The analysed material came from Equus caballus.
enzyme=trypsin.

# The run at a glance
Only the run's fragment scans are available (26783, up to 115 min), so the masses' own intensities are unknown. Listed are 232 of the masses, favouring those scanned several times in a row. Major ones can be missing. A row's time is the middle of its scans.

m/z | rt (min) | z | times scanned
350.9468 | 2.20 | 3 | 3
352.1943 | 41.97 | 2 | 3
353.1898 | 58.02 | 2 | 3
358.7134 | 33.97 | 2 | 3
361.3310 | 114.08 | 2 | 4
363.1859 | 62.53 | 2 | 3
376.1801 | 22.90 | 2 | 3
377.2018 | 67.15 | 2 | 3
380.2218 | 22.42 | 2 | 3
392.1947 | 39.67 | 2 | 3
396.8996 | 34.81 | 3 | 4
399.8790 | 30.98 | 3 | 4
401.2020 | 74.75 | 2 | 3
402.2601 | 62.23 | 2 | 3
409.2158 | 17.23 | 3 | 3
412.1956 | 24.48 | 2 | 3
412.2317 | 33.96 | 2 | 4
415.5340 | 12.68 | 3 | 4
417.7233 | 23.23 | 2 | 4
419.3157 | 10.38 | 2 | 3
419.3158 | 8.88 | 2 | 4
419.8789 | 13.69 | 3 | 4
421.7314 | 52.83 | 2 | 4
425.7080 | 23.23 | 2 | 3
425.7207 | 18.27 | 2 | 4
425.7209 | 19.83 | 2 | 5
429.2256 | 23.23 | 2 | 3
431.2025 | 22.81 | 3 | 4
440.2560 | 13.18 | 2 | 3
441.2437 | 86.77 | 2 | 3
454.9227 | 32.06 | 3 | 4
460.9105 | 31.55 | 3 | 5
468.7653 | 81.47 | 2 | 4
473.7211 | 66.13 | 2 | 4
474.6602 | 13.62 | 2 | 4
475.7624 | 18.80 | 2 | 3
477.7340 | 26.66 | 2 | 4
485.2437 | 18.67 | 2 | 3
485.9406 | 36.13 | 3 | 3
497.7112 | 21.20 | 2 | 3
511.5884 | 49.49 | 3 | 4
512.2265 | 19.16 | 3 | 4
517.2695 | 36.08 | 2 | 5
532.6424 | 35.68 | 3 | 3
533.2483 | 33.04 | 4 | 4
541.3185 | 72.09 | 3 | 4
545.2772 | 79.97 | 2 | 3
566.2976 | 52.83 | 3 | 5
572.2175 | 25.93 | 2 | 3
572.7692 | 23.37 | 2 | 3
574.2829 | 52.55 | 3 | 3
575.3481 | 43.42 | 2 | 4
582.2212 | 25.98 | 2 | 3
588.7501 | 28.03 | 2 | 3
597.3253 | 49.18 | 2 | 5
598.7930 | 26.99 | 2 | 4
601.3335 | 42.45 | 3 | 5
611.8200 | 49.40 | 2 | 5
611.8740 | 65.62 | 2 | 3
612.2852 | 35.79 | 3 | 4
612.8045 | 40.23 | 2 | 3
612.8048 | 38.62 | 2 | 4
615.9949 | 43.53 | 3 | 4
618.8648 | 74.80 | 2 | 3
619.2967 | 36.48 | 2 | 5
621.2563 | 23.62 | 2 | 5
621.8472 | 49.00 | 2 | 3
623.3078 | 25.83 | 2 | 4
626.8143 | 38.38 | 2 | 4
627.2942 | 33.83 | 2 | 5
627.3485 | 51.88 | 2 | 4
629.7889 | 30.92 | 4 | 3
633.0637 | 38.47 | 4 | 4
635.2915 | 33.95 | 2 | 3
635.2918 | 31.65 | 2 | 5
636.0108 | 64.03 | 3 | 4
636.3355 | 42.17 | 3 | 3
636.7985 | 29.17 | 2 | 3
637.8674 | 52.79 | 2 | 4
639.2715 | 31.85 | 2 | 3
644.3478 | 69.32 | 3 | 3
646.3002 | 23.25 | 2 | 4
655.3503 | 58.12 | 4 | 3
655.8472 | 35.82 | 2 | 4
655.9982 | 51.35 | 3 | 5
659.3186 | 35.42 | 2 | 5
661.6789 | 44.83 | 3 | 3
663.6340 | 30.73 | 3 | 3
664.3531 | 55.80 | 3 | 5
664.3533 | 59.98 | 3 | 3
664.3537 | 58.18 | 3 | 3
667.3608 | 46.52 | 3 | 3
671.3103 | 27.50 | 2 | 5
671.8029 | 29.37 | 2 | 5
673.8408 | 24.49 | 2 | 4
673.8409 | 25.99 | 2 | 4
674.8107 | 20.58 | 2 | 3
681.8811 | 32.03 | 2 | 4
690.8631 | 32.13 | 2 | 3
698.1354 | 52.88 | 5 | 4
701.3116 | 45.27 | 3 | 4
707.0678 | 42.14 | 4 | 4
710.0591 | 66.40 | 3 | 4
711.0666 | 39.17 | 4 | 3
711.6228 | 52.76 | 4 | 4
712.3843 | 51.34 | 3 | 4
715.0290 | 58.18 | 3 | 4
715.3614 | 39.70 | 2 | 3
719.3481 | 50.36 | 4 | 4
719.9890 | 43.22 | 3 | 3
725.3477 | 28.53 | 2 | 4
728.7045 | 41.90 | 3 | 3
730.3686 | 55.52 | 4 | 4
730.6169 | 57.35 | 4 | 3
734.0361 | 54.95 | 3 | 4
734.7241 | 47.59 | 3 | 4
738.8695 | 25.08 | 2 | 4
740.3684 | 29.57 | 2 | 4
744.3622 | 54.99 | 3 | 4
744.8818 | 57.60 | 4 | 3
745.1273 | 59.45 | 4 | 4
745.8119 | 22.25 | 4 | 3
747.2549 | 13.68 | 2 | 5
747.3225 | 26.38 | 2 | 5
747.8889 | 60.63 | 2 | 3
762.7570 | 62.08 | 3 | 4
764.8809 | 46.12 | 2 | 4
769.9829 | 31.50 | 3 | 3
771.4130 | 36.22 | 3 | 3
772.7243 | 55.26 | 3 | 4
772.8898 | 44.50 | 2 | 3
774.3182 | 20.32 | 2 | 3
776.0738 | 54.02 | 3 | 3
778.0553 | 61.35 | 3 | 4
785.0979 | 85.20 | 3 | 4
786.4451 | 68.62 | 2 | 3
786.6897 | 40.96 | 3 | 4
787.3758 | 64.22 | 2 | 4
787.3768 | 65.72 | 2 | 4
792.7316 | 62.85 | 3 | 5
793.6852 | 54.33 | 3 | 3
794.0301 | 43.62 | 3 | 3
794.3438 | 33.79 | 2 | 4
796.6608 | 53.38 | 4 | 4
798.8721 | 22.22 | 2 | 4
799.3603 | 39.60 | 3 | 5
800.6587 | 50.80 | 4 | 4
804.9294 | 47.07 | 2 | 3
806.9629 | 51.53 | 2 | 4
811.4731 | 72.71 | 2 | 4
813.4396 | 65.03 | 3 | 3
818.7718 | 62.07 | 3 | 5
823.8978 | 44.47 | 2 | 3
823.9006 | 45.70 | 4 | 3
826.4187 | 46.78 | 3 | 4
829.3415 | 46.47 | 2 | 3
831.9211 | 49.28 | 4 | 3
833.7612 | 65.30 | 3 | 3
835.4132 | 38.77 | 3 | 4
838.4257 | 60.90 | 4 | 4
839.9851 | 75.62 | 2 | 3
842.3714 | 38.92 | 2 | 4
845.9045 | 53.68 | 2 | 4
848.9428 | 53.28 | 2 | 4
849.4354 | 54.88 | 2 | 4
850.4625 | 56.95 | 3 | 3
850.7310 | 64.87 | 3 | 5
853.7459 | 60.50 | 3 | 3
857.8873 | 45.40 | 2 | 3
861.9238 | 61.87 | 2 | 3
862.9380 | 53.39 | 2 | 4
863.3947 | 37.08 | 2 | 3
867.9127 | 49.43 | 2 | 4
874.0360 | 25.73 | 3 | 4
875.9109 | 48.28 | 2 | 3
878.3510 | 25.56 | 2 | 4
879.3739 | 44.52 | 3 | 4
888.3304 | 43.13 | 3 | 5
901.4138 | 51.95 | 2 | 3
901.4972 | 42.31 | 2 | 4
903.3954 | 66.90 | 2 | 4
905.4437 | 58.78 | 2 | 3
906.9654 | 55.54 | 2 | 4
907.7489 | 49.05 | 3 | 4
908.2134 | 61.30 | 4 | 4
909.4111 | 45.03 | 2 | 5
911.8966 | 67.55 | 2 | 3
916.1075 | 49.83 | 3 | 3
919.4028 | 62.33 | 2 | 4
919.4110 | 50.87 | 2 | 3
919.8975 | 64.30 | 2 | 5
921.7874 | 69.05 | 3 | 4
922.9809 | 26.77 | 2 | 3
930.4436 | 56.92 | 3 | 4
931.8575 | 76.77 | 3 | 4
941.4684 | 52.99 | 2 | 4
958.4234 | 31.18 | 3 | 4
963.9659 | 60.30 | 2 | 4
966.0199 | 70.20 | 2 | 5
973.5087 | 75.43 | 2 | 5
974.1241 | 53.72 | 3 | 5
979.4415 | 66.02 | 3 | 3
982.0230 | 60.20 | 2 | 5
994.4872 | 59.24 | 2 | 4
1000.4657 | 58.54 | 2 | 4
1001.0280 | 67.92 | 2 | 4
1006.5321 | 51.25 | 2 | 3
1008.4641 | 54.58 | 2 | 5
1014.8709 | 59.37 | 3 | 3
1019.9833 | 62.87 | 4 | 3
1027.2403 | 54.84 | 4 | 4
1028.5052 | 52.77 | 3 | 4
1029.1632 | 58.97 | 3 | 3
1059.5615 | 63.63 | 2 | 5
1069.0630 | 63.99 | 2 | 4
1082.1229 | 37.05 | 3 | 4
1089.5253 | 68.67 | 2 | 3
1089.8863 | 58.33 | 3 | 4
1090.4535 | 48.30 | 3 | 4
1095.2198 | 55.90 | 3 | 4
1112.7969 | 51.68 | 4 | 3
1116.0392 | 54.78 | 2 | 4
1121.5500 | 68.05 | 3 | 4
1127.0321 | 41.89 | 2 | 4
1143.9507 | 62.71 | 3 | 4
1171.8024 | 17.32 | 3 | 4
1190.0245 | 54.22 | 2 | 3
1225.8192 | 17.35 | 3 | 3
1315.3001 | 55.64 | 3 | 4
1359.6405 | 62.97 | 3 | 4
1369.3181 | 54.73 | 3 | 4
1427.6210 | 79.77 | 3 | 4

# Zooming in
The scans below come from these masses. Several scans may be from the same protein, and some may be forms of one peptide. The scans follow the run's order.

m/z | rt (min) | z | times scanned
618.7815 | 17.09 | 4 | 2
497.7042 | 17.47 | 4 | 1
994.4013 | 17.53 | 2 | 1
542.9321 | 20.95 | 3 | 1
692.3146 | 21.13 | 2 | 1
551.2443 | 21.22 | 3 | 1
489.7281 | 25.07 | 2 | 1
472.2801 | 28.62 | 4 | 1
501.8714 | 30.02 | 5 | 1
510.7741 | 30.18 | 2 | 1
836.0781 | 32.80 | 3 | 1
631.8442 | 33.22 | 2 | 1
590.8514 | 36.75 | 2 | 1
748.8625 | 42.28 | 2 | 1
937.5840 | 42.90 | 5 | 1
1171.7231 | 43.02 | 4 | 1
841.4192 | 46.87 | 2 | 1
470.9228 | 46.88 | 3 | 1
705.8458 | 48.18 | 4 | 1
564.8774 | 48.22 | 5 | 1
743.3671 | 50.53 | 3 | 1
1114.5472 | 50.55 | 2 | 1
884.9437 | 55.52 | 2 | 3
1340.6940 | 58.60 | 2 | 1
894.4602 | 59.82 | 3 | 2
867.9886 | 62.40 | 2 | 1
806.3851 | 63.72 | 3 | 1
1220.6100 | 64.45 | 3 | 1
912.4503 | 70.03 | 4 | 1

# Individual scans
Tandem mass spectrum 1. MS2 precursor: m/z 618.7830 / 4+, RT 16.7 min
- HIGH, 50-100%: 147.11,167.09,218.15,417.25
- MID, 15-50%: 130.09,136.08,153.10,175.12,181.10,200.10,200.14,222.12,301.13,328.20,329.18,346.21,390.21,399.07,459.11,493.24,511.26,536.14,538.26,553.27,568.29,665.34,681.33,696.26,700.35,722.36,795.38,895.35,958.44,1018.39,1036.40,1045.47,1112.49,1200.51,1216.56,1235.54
Candidate: [+57.0215]-RPGAEPGHEGSTGHSYNQYSQR (prob. 0.25); alternatively RPGAEPGHEGSTGH[+57.0215]SYNQYSQR (prob. 0.10)
Same sequence; the site is what is uncertain.
Assignments for the first candidate: y6 (795.38), b6 (665.34), b10 (1045.47), y1 (175.12), b7 (722.36), b5 (568.29), y7 (958.44), y4 (553.27), immonium Y (136.08), y3 (390.21), y5 (681.33)

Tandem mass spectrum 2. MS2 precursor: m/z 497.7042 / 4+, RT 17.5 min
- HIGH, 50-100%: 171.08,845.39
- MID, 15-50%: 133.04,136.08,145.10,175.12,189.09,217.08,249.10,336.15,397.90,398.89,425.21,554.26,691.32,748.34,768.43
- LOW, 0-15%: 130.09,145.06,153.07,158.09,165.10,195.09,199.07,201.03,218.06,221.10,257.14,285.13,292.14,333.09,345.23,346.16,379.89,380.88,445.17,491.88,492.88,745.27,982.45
Candidate: TDGC[+57.0215]QHFC[+57.0215]HPGHESYR (prob. 0.99)
Assignments: y7 (845.39), y4 (554.26), a2 (189.09), y6 (748.34), y1 (175.12), y3 (425.21), y5 (691.32), immonium C(cam) (133.04), b2 (217.08), immonium Y (136.08), internal HF-CO (257.14), internal HF (285.13), internal GH (195.09), internal HPG (292.14), internal DGC[+57.0215] (333.09), internal HFC[+57.0215] (445.17), internal GC[+57.0215] (218.06), y1-NH3 (158.09), y8 (982.45), y5++ (346.16), b2-H2O (199.07)

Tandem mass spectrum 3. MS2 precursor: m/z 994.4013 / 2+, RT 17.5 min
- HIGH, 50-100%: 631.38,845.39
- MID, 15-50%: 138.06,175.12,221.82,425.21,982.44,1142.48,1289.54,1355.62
The same neutral mass as scan 2, at another charge and at about the same time. The peaks in common include scan 2's y1, y3, y7 and y8.
Candidate: TDGC[+57.0215]QHFC[+57.0215]HPGHESYR (prob. 0.90)
Assignments: y7 (845.39), y1 (175.12), y9 (1142.48), y3 (425.21), y10 (1289.54), y8 (982.44)

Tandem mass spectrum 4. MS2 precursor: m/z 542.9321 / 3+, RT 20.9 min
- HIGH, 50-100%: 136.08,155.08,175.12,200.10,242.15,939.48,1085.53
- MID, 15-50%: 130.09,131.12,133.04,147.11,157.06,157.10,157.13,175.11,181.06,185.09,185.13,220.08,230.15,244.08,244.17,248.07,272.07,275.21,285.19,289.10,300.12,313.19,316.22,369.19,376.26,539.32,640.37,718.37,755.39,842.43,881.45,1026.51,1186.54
Candidate: AGALQC[+57.0215]SPSDTYTKK (prob. 0.99)
Assignments: b3 (200.10), y8 (939.48), internal LQ (242.15), immonium Y (136.08), internal AL-CO (157.13), y1-NH3 (130.09), y3 (376.26), internal TK (230.15), y7 (842.43), y5 (640.37), a4 (285.19), y1 (147.11), internal C[+57.0215]S-CO (220.08), y9 (1026.51), y2 (275.21), internal PSD (300.12), immonium C(cam) (133.04), internal SP (185.09), b4 (313.19), y4 (539.32), internal SP-CO (157.10), y10 (1186.54), internal QC[+57.0215] (289.10), y6 (755.39), internal C[+57.0215]S (248.07), internal AL (185.13)

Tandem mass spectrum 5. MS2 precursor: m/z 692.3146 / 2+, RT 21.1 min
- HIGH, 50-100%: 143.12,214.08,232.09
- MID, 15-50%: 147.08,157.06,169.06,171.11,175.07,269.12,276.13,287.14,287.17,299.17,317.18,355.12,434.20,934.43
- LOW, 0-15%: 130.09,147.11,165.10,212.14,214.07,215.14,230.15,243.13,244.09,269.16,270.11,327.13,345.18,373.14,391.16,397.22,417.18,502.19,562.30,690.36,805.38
Candidate: none found

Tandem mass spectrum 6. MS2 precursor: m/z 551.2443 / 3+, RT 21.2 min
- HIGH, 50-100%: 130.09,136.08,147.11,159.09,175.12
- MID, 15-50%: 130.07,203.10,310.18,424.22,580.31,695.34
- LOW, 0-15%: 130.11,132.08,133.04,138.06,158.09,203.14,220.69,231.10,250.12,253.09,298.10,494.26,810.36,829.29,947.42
Candidate: KTEWC[+57.0215]HDN[+0.9840]GVNYK (prob. 0.99)
Assignments: immonium Y (136.08), y1-NH3 (130.09), y1 (147.11), immonium W (159.09), y2 (310.18), y5 (580.31), y3 (424.22), y6 (695.34), internal TE-CO (203.10), internal TE (231.10), y7 (810.36), y8 (947.42), immonium C(cam) (133.04), internal C[+57.0215]H (298.10), internal HD (253.09)

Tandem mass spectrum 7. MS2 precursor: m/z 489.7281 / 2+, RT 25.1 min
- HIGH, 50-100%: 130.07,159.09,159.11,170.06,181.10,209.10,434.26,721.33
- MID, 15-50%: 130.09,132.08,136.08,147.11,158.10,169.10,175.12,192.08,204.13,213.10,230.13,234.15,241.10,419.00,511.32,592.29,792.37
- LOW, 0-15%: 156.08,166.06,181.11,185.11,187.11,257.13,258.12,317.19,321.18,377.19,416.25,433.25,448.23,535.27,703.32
Candidate: WAEGSMAAR (prob. 0.99)
Assignments: immonium W (159.09), y7 (721.33), y8 (792.37), y1 (175.12), y6 (592.29), a2 (230.13), y3 (317.19), b2 (258.12), y7-H2O (703.32), y4 (448.23), y5 (535.27)

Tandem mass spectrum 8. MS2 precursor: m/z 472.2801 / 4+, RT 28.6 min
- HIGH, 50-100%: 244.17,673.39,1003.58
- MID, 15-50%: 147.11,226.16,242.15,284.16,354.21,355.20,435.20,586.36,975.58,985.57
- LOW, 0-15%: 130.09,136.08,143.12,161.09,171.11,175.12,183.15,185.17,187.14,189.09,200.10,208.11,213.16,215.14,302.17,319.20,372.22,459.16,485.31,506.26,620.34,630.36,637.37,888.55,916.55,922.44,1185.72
Candidate: AQRPPRPLSPISTIQPK (prob. 0.99)
Assignments: y2 (244.17), b9 (1003.58), y6 (673.39), a9 (975.58), b9-H2O (985.57), y3-NH3 (355.20), y1 (147.11), internal IST-H2O (284.16), y3-H2O (354.21), internal IQ (242.15), y2-H2O (226.16), y5 (586.36), internal TI-CO (187.14), y4 (485.31), b8 (916.55), y1-NH3 (130.09), y3 (372.22), internal ST (189.09), a8 (888.55), b2 (200.10), internal ST-CO (161.09), internal TI (215.14), internal IST (302.17)

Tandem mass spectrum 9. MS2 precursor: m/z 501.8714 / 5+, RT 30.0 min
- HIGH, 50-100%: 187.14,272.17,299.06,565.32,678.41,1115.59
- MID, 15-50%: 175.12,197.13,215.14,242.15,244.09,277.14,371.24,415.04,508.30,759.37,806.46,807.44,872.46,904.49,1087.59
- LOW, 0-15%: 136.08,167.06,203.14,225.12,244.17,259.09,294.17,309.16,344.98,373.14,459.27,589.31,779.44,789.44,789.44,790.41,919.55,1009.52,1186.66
Candidate: HRPRPYPPNVNEEIQIGHVPR (prob. 0.99)
Assignments: y5 (565.32), b9 (1115.59), y2 (272.17), y6 (678.41), b6 (807.44), y7 (806.46), y1 (175.12), y3 (371.24), internal IQ (242.15), y4 (508.30), a9 (1087.59), b7 (904.49), internal VP (197.13), internal NE (244.09), b2-NH3 (277.14), a6 (779.44), internal EE (259.09), internal PPN (309.16), internal NEE (373.14), y8 (919.55), b2 (294.17), b6-NH3 (790.41), immonium Y (136.08)

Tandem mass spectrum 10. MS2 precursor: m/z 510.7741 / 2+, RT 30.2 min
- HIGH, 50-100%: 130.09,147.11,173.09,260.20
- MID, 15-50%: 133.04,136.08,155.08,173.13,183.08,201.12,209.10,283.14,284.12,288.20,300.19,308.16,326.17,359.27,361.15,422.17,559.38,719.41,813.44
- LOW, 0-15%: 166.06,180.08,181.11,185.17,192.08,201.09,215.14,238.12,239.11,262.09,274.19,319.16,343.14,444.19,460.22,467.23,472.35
Candidate: EATC[+57.0215]SLVLK (prob. 0.99)
Assignments: y1 (147.11), y1-NH3 (130.09), y2 (260.20), a2 (173.09), internal SL-CO (173.13), y5 (559.38), b2-H2O (183.08), immonium C(cam) (133.04), internal C[+57.0215]SL (361.15), b3-H2O (284.12), internal SLV (300.19), y3 (359.27), y6 (719.41), internal SL (201.12), internal C[+57.0215]SL-H2O (343.14), b2 (201.09), internal TC[+57.0215] (262.09), internal C[+57.0215]SLV (460.22), y4 (472.35)

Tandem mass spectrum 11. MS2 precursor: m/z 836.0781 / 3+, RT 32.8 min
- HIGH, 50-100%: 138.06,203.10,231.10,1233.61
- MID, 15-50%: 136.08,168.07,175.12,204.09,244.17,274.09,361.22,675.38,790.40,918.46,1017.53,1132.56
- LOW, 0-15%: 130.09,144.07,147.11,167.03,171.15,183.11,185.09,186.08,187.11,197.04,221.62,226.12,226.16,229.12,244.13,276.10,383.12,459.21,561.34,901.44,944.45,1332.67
Candidate: TEIDKPSQM[+15.9949]QVTDVQDNSISVR (prob. 0.99)
Assignments: b2 (231.10), a2 (203.10), y11 (1233.61), y8 (918.46), y6 (675.38), y1 (175.12), y7 (790.40), y9 (1017.53), y3 (361.22), y10 (1132.56), internal PS (185.09), internal DK (244.13), internal KP (226.16), internal SV (187.11), y5 (561.34), y8-NH3 (901.44), y12 (1332.67), b4 (459.21), internal QM[+15.9949] (276.10), internal ID (229.12)

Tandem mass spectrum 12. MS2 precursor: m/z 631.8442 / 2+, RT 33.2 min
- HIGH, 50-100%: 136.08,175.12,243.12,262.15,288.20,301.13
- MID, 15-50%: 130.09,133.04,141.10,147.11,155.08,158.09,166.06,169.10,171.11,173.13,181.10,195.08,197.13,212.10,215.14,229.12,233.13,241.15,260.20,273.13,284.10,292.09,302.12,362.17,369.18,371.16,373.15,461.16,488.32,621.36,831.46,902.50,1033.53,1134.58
Candidate: KTMAVEDIISR (prob. 0.99)
Assignments: y2 (262.15), y1 (175.12), y9 (1033.53), y4 (488.32), y8 (902.50), y10 (1134.58), y1-NH3 (158.09), y7 (831.46)

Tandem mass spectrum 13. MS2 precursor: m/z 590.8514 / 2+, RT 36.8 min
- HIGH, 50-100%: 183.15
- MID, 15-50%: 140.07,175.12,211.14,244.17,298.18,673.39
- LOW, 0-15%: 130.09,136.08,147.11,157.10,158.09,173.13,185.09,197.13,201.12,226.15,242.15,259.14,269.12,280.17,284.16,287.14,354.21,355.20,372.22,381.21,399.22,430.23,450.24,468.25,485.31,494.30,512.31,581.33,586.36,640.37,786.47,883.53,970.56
Relative to scan 8, this peptide measures about 705.40 Da lighter. The peaks in common include that scan's y1, y2, y3, y4, y5 and y6. Shifted by that mass: scan 8's b8 to 211.14 (b2 here), b9 to 298.18 (b3 here).
Candidate: PLSPISTIQPK (prob. 0.99)
Assignments: a2 (183.15), b2 (211.14), y2 (244.17), b3 (298.18), y6 (673.39), y3-NH3 (355.20), y8 (883.53), internal LS (201.12), y9 (970.56), b3-H2O (280.17), y3-H2O (354.21), y1 (147.11), internal SP (185.09), y3 (372.22), y2-H2O (226.15), internal SP-CO (157.10), internal PISTIQ (640.37), internal PIST (399.22), internal IQ (242.15), y5 (586.36), y7 (786.47), internal STIQ (430.23), y1-NH3 (130.09), internal LS-CO (173.13), y4 (485.31), internal PISTI (512.31)

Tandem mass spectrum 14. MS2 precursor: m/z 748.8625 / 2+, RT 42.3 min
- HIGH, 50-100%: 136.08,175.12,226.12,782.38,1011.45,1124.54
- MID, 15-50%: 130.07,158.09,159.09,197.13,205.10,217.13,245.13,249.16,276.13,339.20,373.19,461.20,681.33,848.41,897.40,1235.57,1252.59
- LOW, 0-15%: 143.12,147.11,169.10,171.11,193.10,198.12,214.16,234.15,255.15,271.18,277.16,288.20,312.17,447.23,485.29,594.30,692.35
Candidate: FPQLNDTSFANSR (prob. 0.99)
Assignments: y1 (175.12), internal PQ (226.12), y9 (1011.45), y10 (1124.54), y7 (782.38), a2 (217.13), y6 (681.33), internal PQL (339.20), b3 (373.19), b2 (245.13), y1-NH3 (158.09), y8 (897.40), y11 (1252.59), b11 (1235.57), y4 (447.23), internal PQ-CO (198.12), y5 (594.30)

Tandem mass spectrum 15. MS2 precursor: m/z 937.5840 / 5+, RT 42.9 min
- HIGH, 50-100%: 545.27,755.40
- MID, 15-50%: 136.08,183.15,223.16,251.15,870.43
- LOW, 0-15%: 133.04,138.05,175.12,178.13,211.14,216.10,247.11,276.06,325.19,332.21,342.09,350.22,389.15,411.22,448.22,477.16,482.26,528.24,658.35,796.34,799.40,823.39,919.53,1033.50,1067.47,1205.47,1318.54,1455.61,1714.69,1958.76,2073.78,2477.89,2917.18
Candidate: HLVC[+57.0215]NGDRDC[+57.0215]LDGSDEDDC[+57.0215]EDVRAIEDDC[+57.0215]SQYDPIPGSER (prob. 0.90)
Assignments: y5 (545.27), y7 (755.40), b2 (251.15), a2 (223.16), y8 (870.43), immonium Y (136.08), internal PI-CO (183.15), b12 (1455.61), b3-H2O (332.21), y9 (1033.50), y4 (448.22), y5-NH3 (528.24), y1 (175.12), y4-NH3++ (216.10), b3 (350.22), internal PI (211.14), immonium C(cam) (133.04), b15 (1714.69), internal DC[+57.0215]L (389.15), b7 (796.34), y6 (658.35), b17 (1958.76), b21 (2477.89), b9 (1067.47), b18 (2073.78), internal DC[+57.0215] (276.06), b25 (2917.18)

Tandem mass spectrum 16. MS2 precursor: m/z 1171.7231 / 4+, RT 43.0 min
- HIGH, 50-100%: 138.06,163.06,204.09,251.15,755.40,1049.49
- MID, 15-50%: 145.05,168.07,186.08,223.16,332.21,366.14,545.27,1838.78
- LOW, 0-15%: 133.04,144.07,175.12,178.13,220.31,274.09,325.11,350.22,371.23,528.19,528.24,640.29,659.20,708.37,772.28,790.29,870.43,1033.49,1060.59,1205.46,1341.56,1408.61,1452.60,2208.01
Same neutral mass as scan 15, in a different charge state and at about the same time. The peaks in common include scan 15's b2, b3, y1, y5, y7, y8 and y9.
Candidate: HLVC[+57.0215]NGDRDC[+57.0215]LDGSDEDDC[+57.0215]EDVRAIEDDC[+57.0215]SQYDPIPGSER (prob. 0.60)
Assignments: y7 (755.40), b2 (251.15), a2 (223.16), y5 (545.27), b3-H2O (332.21), y1 (175.12), y5-NH3 (528.24), b3 (350.22), y12 (1408.61), y8 (870.43), immonium C(cam) (133.04), y9 (1033.49)

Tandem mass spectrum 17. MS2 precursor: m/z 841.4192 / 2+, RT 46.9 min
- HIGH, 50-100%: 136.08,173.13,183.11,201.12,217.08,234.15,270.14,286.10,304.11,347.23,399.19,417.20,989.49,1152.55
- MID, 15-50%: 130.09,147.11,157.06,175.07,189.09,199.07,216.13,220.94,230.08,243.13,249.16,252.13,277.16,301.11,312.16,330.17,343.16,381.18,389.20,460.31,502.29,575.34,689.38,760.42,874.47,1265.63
Candidate: ISSELYDNANDLLSK (prob. 0.99)
Assignments: internal SE (217.08), y10 (1152.55), internal SSE-H2O (286.10), internal SSE (304.11), b4 (417.20), y2 (234.15), y9 (989.49), a2 (173.13), b2 (201.12), immonium Y (136.08), b3-H2O (270.14), b4-H2O (399.19), y3 (347.23), b2-H2O (183.11), y4 (460.31), internal SEL (330.17), y8 (874.47), internal EL (243.13), y6 (689.38), internal SS (175.07), y1 (147.11), internal LY-CO (249.16), internal SE-CO (189.09), y7 (760.42), internal SEL-H2O (312.16), a4 (389.20), internal SS-H2O (157.06), internal SE-H2O (199.07), internal NDL (343.16), y11 (1265.63), y2-H2O (216.13), y5 (575.34), internal DNA (301.11), y1-NH3 (130.09), internal DN (230.08), internal LY (277.16)

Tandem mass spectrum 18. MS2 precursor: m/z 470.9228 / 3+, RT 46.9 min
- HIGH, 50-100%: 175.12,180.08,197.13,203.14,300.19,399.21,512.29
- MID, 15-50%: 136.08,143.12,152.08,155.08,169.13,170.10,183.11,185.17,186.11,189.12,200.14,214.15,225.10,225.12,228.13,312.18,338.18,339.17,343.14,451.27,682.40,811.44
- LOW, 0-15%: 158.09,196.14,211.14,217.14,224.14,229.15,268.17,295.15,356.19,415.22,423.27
Candidate: QLNLMEGILSHR (prob. 0.99)
Assignments: y1 (175.12), y4 (512.29), y3 (399.21), y6 (682.40), b3-NH3 (339.17), b3-H2O (338.18), b4-H2O (451.27), y7 (811.44), y2 (312.18), a2 (214.15), b2-NH3 (225.12), b2-H2O (224.14), y1-NH3 (158.09), b3 (356.19), y2-NH3 (295.15)

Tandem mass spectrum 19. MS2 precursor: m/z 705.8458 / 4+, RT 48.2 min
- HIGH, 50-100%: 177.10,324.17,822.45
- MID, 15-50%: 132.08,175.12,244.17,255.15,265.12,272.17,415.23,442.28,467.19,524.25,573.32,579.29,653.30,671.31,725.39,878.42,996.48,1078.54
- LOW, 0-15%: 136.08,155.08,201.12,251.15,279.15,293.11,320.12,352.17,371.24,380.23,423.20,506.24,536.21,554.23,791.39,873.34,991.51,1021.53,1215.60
Candidate: GDIHTFPLDLSNSAHHSLSSMMAVPR (prob. 0.99)
Assignments: y4 (442.28), y5 (573.32), y2 (272.17), b6-H2O (653.30), b6 (671.31), y2-NH3 (255.15), y10 (1078.54), b9 (996.48), y1 (175.12), b5 (524.25), y8 (878.42), internal LS (201.12), y3 (371.24), y11 (1215.60), y7 (791.39), b4 (423.20), b5-H2O (506.24), internal IH (251.15), y9 (991.51)

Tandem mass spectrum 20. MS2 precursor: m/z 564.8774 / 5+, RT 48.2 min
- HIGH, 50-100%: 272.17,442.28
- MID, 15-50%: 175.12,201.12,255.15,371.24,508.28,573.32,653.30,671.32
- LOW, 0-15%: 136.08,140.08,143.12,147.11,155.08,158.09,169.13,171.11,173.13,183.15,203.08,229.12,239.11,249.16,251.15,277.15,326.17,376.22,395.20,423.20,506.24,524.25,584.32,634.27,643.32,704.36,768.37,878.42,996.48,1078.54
Same neutral mass as scan 19, in a different charge state and at about the same time. The peaks in common include scan 19's b9, y1, y2, y3, y4, y5, y8 and y10.
Candidate: GDIHTFPLDLSNSAHHSLSSMMAVPR (prob. 0.99)
Assignments: y4 (442.28), y2 (272.17), y5 (573.32), y1 (175.12), y2-NH3 (255.15), y3 (371.24), internal LS (201.12), b6 (671.32), b6-H2O (653.30), b5 (524.25), b9 (996.48), internal PLD (326.17), b4 (423.20), internal IH (251.15), internal AV-CO (143.12), y1-NH3 (158.09), b7 (768.37), a6 (643.32), b5-H2O (506.24), a4 (395.20), internal DI (229.12), internal LS-CO (173.13), y8 (878.42), y6 (704.36), internal HT (239.11), y10 (1078.54), internal MA (203.08), internal AV (171.11)

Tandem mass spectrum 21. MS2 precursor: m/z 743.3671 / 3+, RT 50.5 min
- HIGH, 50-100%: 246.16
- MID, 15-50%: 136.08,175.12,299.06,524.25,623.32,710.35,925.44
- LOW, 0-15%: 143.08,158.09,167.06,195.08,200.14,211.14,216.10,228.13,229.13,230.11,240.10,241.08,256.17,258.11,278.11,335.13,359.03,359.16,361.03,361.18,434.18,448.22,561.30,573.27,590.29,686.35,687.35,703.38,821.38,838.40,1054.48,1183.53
Candidate: AALGYNILTQEESQSVYDAR (prob. 0.99)
Assignments: y2 (246.16), y6 (710.35), y4 (524.25), y8 (925.44), immonium Y (136.08), y1 (175.12), y5 (623.32), internal TQ (230.11), b7 (703.38), internal LGYN (448.22), y3 (361.18), b2 (143.08), internal SQ (216.10), internal GYN (335.13), internal YN (278.11), y10 (1183.53), y9 (1054.48), internal QE (258.11), y7 (838.40), internal NI-CO (200.14), y2-NH3 (229.13), b6 (590.29), b6-NH3 (573.27), internal TQE (359.16), y1-NH3 (158.09), b7-NH3 (686.35), y7-NH3 (821.38), b3 (256.17), internal NI (228.13), internal QE-H2O (240.10)

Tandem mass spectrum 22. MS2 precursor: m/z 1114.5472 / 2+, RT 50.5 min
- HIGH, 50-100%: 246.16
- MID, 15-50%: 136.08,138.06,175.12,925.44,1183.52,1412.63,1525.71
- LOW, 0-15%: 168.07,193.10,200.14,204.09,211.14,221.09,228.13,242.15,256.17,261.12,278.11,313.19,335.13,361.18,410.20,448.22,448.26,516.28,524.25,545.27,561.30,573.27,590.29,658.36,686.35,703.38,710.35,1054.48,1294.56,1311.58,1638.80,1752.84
Same neutral mass as scan 21, in a different charge state and at about the same time. Recurring here: scan 21's y1, y2, y3, y4, y6, y8, y9 and y10.
Candidate: AALGYNILTQEESQSVYDAR (prob. 0.99)
Assignments: y2 (246.16), y12 (1412.63), y13 (1525.71), y1 (175.12), y10 (1183.52), y8 (925.44), immonium Y (136.08), y4 (524.25), internal LGYN (448.22), y9 (1054.48), y6 (710.35), b6-NH3 (573.27), internal YN (278.11), internal GYN (335.13), y11 (1311.58), b4 (313.19), b7 (703.38), y11-NH3 (1294.56), b6 (590.29), y14 (1638.80), y15 (1752.84), internal GY (221.09), y3 (361.18), internal GY-CO (193.10), b7-NH3 (686.35), internal NI (228.13), b3 (256.17), internal NI-CO (200.14), internal ALG (242.15)

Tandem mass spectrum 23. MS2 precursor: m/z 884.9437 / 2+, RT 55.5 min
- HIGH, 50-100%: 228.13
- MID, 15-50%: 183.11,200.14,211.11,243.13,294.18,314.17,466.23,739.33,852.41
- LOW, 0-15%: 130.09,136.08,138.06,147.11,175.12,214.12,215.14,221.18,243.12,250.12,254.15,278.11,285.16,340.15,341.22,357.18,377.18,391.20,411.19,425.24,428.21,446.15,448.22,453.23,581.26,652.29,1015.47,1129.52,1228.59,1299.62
Candidate: LNLEAVNYLSAN[+0.9840]GDFK (prob. 0.99)
Assignments: b2 (228.13), y2 (294.18), y7 (739.33), y4 (466.23), b2-NH3 (211.11), internal LE (243.13), a2 (200.14), y8 (852.41), internal LEA (314.17), b3 (341.22), y6 (652.29), y10 (1129.52), y1 (147.11), y5 (581.26), internal NLEA (428.21), internal NLE (357.18), immonium Y (136.08), y12 (1299.62), y9 (1015.47), y3-H2O (391.20), internal LE-CO (215.14), internal NY-CO (250.12), y11 (1228.59), internal NY (278.11), y1-NH3 (130.09), internal AVN (285.16), internal VN (214.12), internal VNY (377.18), y4-H2O (448.22), b4-NH3 (453.23)

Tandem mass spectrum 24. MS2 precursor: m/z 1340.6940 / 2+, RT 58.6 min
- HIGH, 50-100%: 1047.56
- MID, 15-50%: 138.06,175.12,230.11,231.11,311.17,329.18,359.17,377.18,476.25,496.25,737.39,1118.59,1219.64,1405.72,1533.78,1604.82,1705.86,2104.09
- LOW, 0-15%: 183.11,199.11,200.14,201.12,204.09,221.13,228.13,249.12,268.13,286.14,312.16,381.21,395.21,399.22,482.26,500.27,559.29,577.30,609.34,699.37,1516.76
Candidate: FTQVTPTSLTAQWTAPNVQLTGYR (prob. 0.99)
Assignments: y9 (1047.56), y10 (1118.59), y11 (1219.64), b3-H2O (359.17), y12 (1405.72), y19 (2104.09), b3 (377.18), y15 (1705.86), b2-H2O (231.11), internal TQ (230.11), internal TQV (329.18), y14 (1604.82), internal PNV (311.17), y4 (496.25), y13 (1533.78), y6 (737.39), b4 (476.25), y1 (175.12), b2 (249.12), y3 (395.21), y5 (609.34), b5 (577.30), internal QV-CO (200.14), a2 (221.13), internal QV (228.13), internal VT (201.12), internal PTS-H2O (268.13), b5-H2O (559.29), internal PTSLT (500.27), internal TP (199.11), y13-NH3 (1516.76), internal VT-H2O (183.11), internal PTS (286.14), internal VTPT (399.22)

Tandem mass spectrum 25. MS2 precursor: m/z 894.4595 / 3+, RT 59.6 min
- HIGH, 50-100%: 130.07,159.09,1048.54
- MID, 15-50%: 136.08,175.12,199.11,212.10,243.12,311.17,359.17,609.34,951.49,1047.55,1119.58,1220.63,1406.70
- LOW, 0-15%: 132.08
Against scan 24, this peptide measures about 0.98 Da heavier. Shared peaks include scan 24's y1 and y5. Shifted by that mass: scan 24's y9 to 1048.54, y10 to 1119.58, y11 to 1220.63, y12 to 1406.70.
Candidate: FTQVTPTSLTAQWTAPN[+0.9840]VQLTGYR (prob. 0.55); alternatively FTQVTPTSLTAQWTAPNVQ[+0.9840]LTGYR (prob. 0.30)
Same sequence; the site is what is uncertain.
Assignments for the first candidate: y9 (1048.54), immonium W (159.09), y11 (1220.63), immonium Y (136.08), y10 (1119.58), b3-H2O (359.17), y5 (609.34), y1 (175.12), y12 (1406.70), y8 (951.49), internal TP (199.11)

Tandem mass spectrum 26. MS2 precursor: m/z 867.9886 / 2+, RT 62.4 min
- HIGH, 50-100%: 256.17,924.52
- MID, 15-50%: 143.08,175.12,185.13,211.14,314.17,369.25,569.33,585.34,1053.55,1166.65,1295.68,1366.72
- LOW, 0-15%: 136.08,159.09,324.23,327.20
Candidate: AALLAELEPLEPEALR (prob. 0.99)
Assignments: y8 (924.52), b3 (256.17), y5 (585.34), internal PL (211.14), y1 (175.12), y9 (1053.55), y10 (1166.65), internal LAE (314.17), y11 (1295.68), b6 (569.33), y12 (1366.72), internal AL (185.13), b4 (369.25), b2 (143.08)

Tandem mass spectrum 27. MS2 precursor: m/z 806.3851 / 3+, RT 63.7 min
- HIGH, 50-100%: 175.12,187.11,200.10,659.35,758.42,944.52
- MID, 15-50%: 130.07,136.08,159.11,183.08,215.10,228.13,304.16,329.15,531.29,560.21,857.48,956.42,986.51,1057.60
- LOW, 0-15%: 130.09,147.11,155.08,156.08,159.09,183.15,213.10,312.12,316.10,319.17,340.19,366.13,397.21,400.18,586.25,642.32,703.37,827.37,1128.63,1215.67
Candidate: AQEAC[+57.0215]GPLEMDSALSVVQNLER (prob. 0.99)
Assignments: y6 (758.42), y8 (944.52), b2 (200.10), internal SV (187.11), y5 (659.35), y1 (175.12), y7 (857.48), y4 (531.29), b3 (329.15), b2-NH3 (183.08), y9 (1057.60), internal VQ (228.13), y2 (304.16), b9 (956.42), b5 (560.21), internal SV-CO (159.11), internal GPLE (397.21), internal PLEMD (586.25), internal PLE (340.19), b3-NH3 (312.12), y5-NH3 (642.32), b8 (827.37), b4 (400.18), y10 (1128.63), internal GP (155.08), y11 (1215.67)

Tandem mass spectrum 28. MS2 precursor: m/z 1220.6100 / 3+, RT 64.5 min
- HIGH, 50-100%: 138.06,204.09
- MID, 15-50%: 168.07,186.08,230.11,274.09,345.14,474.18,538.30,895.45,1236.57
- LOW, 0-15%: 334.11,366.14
Candidate: TQDEIPALSVSRPQTGLSFLGPEPEDLEDLYSR (prob. 0.60)
Assignments: b3 (345.14), b2 (230.11), b4 (474.18), y4 (538.30), y10 (1236.57), y7 (895.45)

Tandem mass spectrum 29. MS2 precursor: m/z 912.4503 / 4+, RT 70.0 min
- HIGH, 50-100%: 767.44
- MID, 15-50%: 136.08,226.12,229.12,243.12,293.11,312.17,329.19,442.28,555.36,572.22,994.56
Candidate: VEYELSEEGDEPQYLDLPSTATSVNIPDLLPGR (prob. 0.60)
Assignments: y7 (767.44), immonium Y (136.08), y3 (329.19), internal PQ (226.12), y5 (555.36), b2 (229.12), internal EY (293.11), y9 (994.56), y3-NH3 (312.17), y4 (442.28)

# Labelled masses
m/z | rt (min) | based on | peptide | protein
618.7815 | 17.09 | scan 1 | [+57.0215]-RPGAEPGHEGSTGHSYNQYSQR (only a guess) | FN1, if the peptide is right
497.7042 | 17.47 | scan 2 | TDGC[+57.0215]QHFC[+57.0215]HPGHESYR | PROZ
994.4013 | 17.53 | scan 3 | TDGC[+57.0215]QHFC[+57.0215]HPGHESYR | PROZ
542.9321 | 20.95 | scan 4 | AGALQC[+57.0215]SPSDTYTKK | TLN1
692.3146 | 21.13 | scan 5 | unlabelled | -
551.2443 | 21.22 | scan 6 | KTEWC[+57.0215]HDN[+0.9840]GVNYK | a variant or close relative of FN1
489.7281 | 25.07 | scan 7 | WAEGSMAAR | PROZ
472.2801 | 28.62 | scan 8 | AQRPPRPLSPISTIQPK | TRAF2
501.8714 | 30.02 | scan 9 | HRPRPYPPNVNEEIQIGHVPR | FN1
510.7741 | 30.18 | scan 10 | EATC[+57.0215]SLVLK | FSTL3
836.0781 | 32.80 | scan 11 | TEIDKPSQM[+15.9949]QVTDVQDNSISVR | FN1
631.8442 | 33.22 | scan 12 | KTMAVEDIISR | C8A
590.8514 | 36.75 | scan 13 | PLSPISTIQPK | TRAF2
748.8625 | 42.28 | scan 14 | FPQLNDTSFANSR | FASN
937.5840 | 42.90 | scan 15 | HLVC[+57.0215]NGDRDC[+57.0215]LDGSDEDDC[+57.0215]EDVRAIEDDC[+57.0215]SQYDPIPGSER | C8A
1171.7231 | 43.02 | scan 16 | HLVC[+57.0215]NGDRDC[+57.0215]LDGSDEDDC[+57.0215]EDVRAIEDDC[+57.0215]SQYDPIPGSER (uncertain) | C8A, if the peptide is right
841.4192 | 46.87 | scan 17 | ISSELYDNANDLLSK | C8A
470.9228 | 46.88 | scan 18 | QLNLMEGILSHR | Uncharacterized protein (A0A3Q2GVX6)
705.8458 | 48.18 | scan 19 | GDIHTFPLDLSNSAHHSLSSMMAVPR | IGHM
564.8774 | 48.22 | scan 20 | GDIHTFPLDLSNSAHHSLSSMMAVPR | IGHM
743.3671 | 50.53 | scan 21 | AALGYNILTQEESQSVYDAR | C8A
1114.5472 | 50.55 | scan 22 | AALGYNILTQEESQSVYDAR | C8A
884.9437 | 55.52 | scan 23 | LNLEAVNYLSAN[+0.9840]GDFK | Galectin (A0A9L0RP68)
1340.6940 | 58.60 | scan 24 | FTQVTPTSLTAQWTAPNVQLTGYR | FN1
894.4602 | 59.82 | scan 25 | FTQVTPTSLTAQWTAPN[+0.9840]VQLTGYR (site uncertain) | FN1
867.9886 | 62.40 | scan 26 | AALLAELEPLEPEALR | UAP1L1
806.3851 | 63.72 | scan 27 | AQEAC[+57.0215]GPLEMDSALSVVQNLER | TLN1
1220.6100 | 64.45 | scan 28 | TQDEIPALSVSRPQTGLSFLGPEPEDLEDLYSR (uncertain) | PSMC4, if the peptide is right
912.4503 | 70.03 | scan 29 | VEYELSEEGDEPQYLDLPSTATSVNIPDLLPGR (uncertain) | FN1, if the peptide is right

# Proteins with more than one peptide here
- Scans 2, 3 and 7: 2 peptides of Vitamin K-dependent protein Z (PROZ, F6SR87). These scans cover residues 133-148 and 357-365 of its 415 residues.
- Scans 4 and 27: 2 peptides of Talin 1 (TLN1, A0A9L0T6A2). These scans cover residues 1041-1062 and 1934-1948 of its 2644 residues.
- Scans 6, 9, 11, 24 and 25: 4 peptides of Fibronectin (FN1, Q28377) or of its close relatives. Scans 1 and 29 may belong here too.
- Scans 8 and 13: 2 peptides of TNF receptor associated factor 2 (TRAF2, A0A9L0R9Q4). These scans cover residues 126-142 of its 332 residues.
- Scans 12, 15, 17, 21 and 22: 4 peptides of Complement C8 alpha chain (C8A, A0A5F5PQS3). These scans cover residues 115-174, 228-242 and 417-427 of its 589 residues. Scan 16 may belong here too.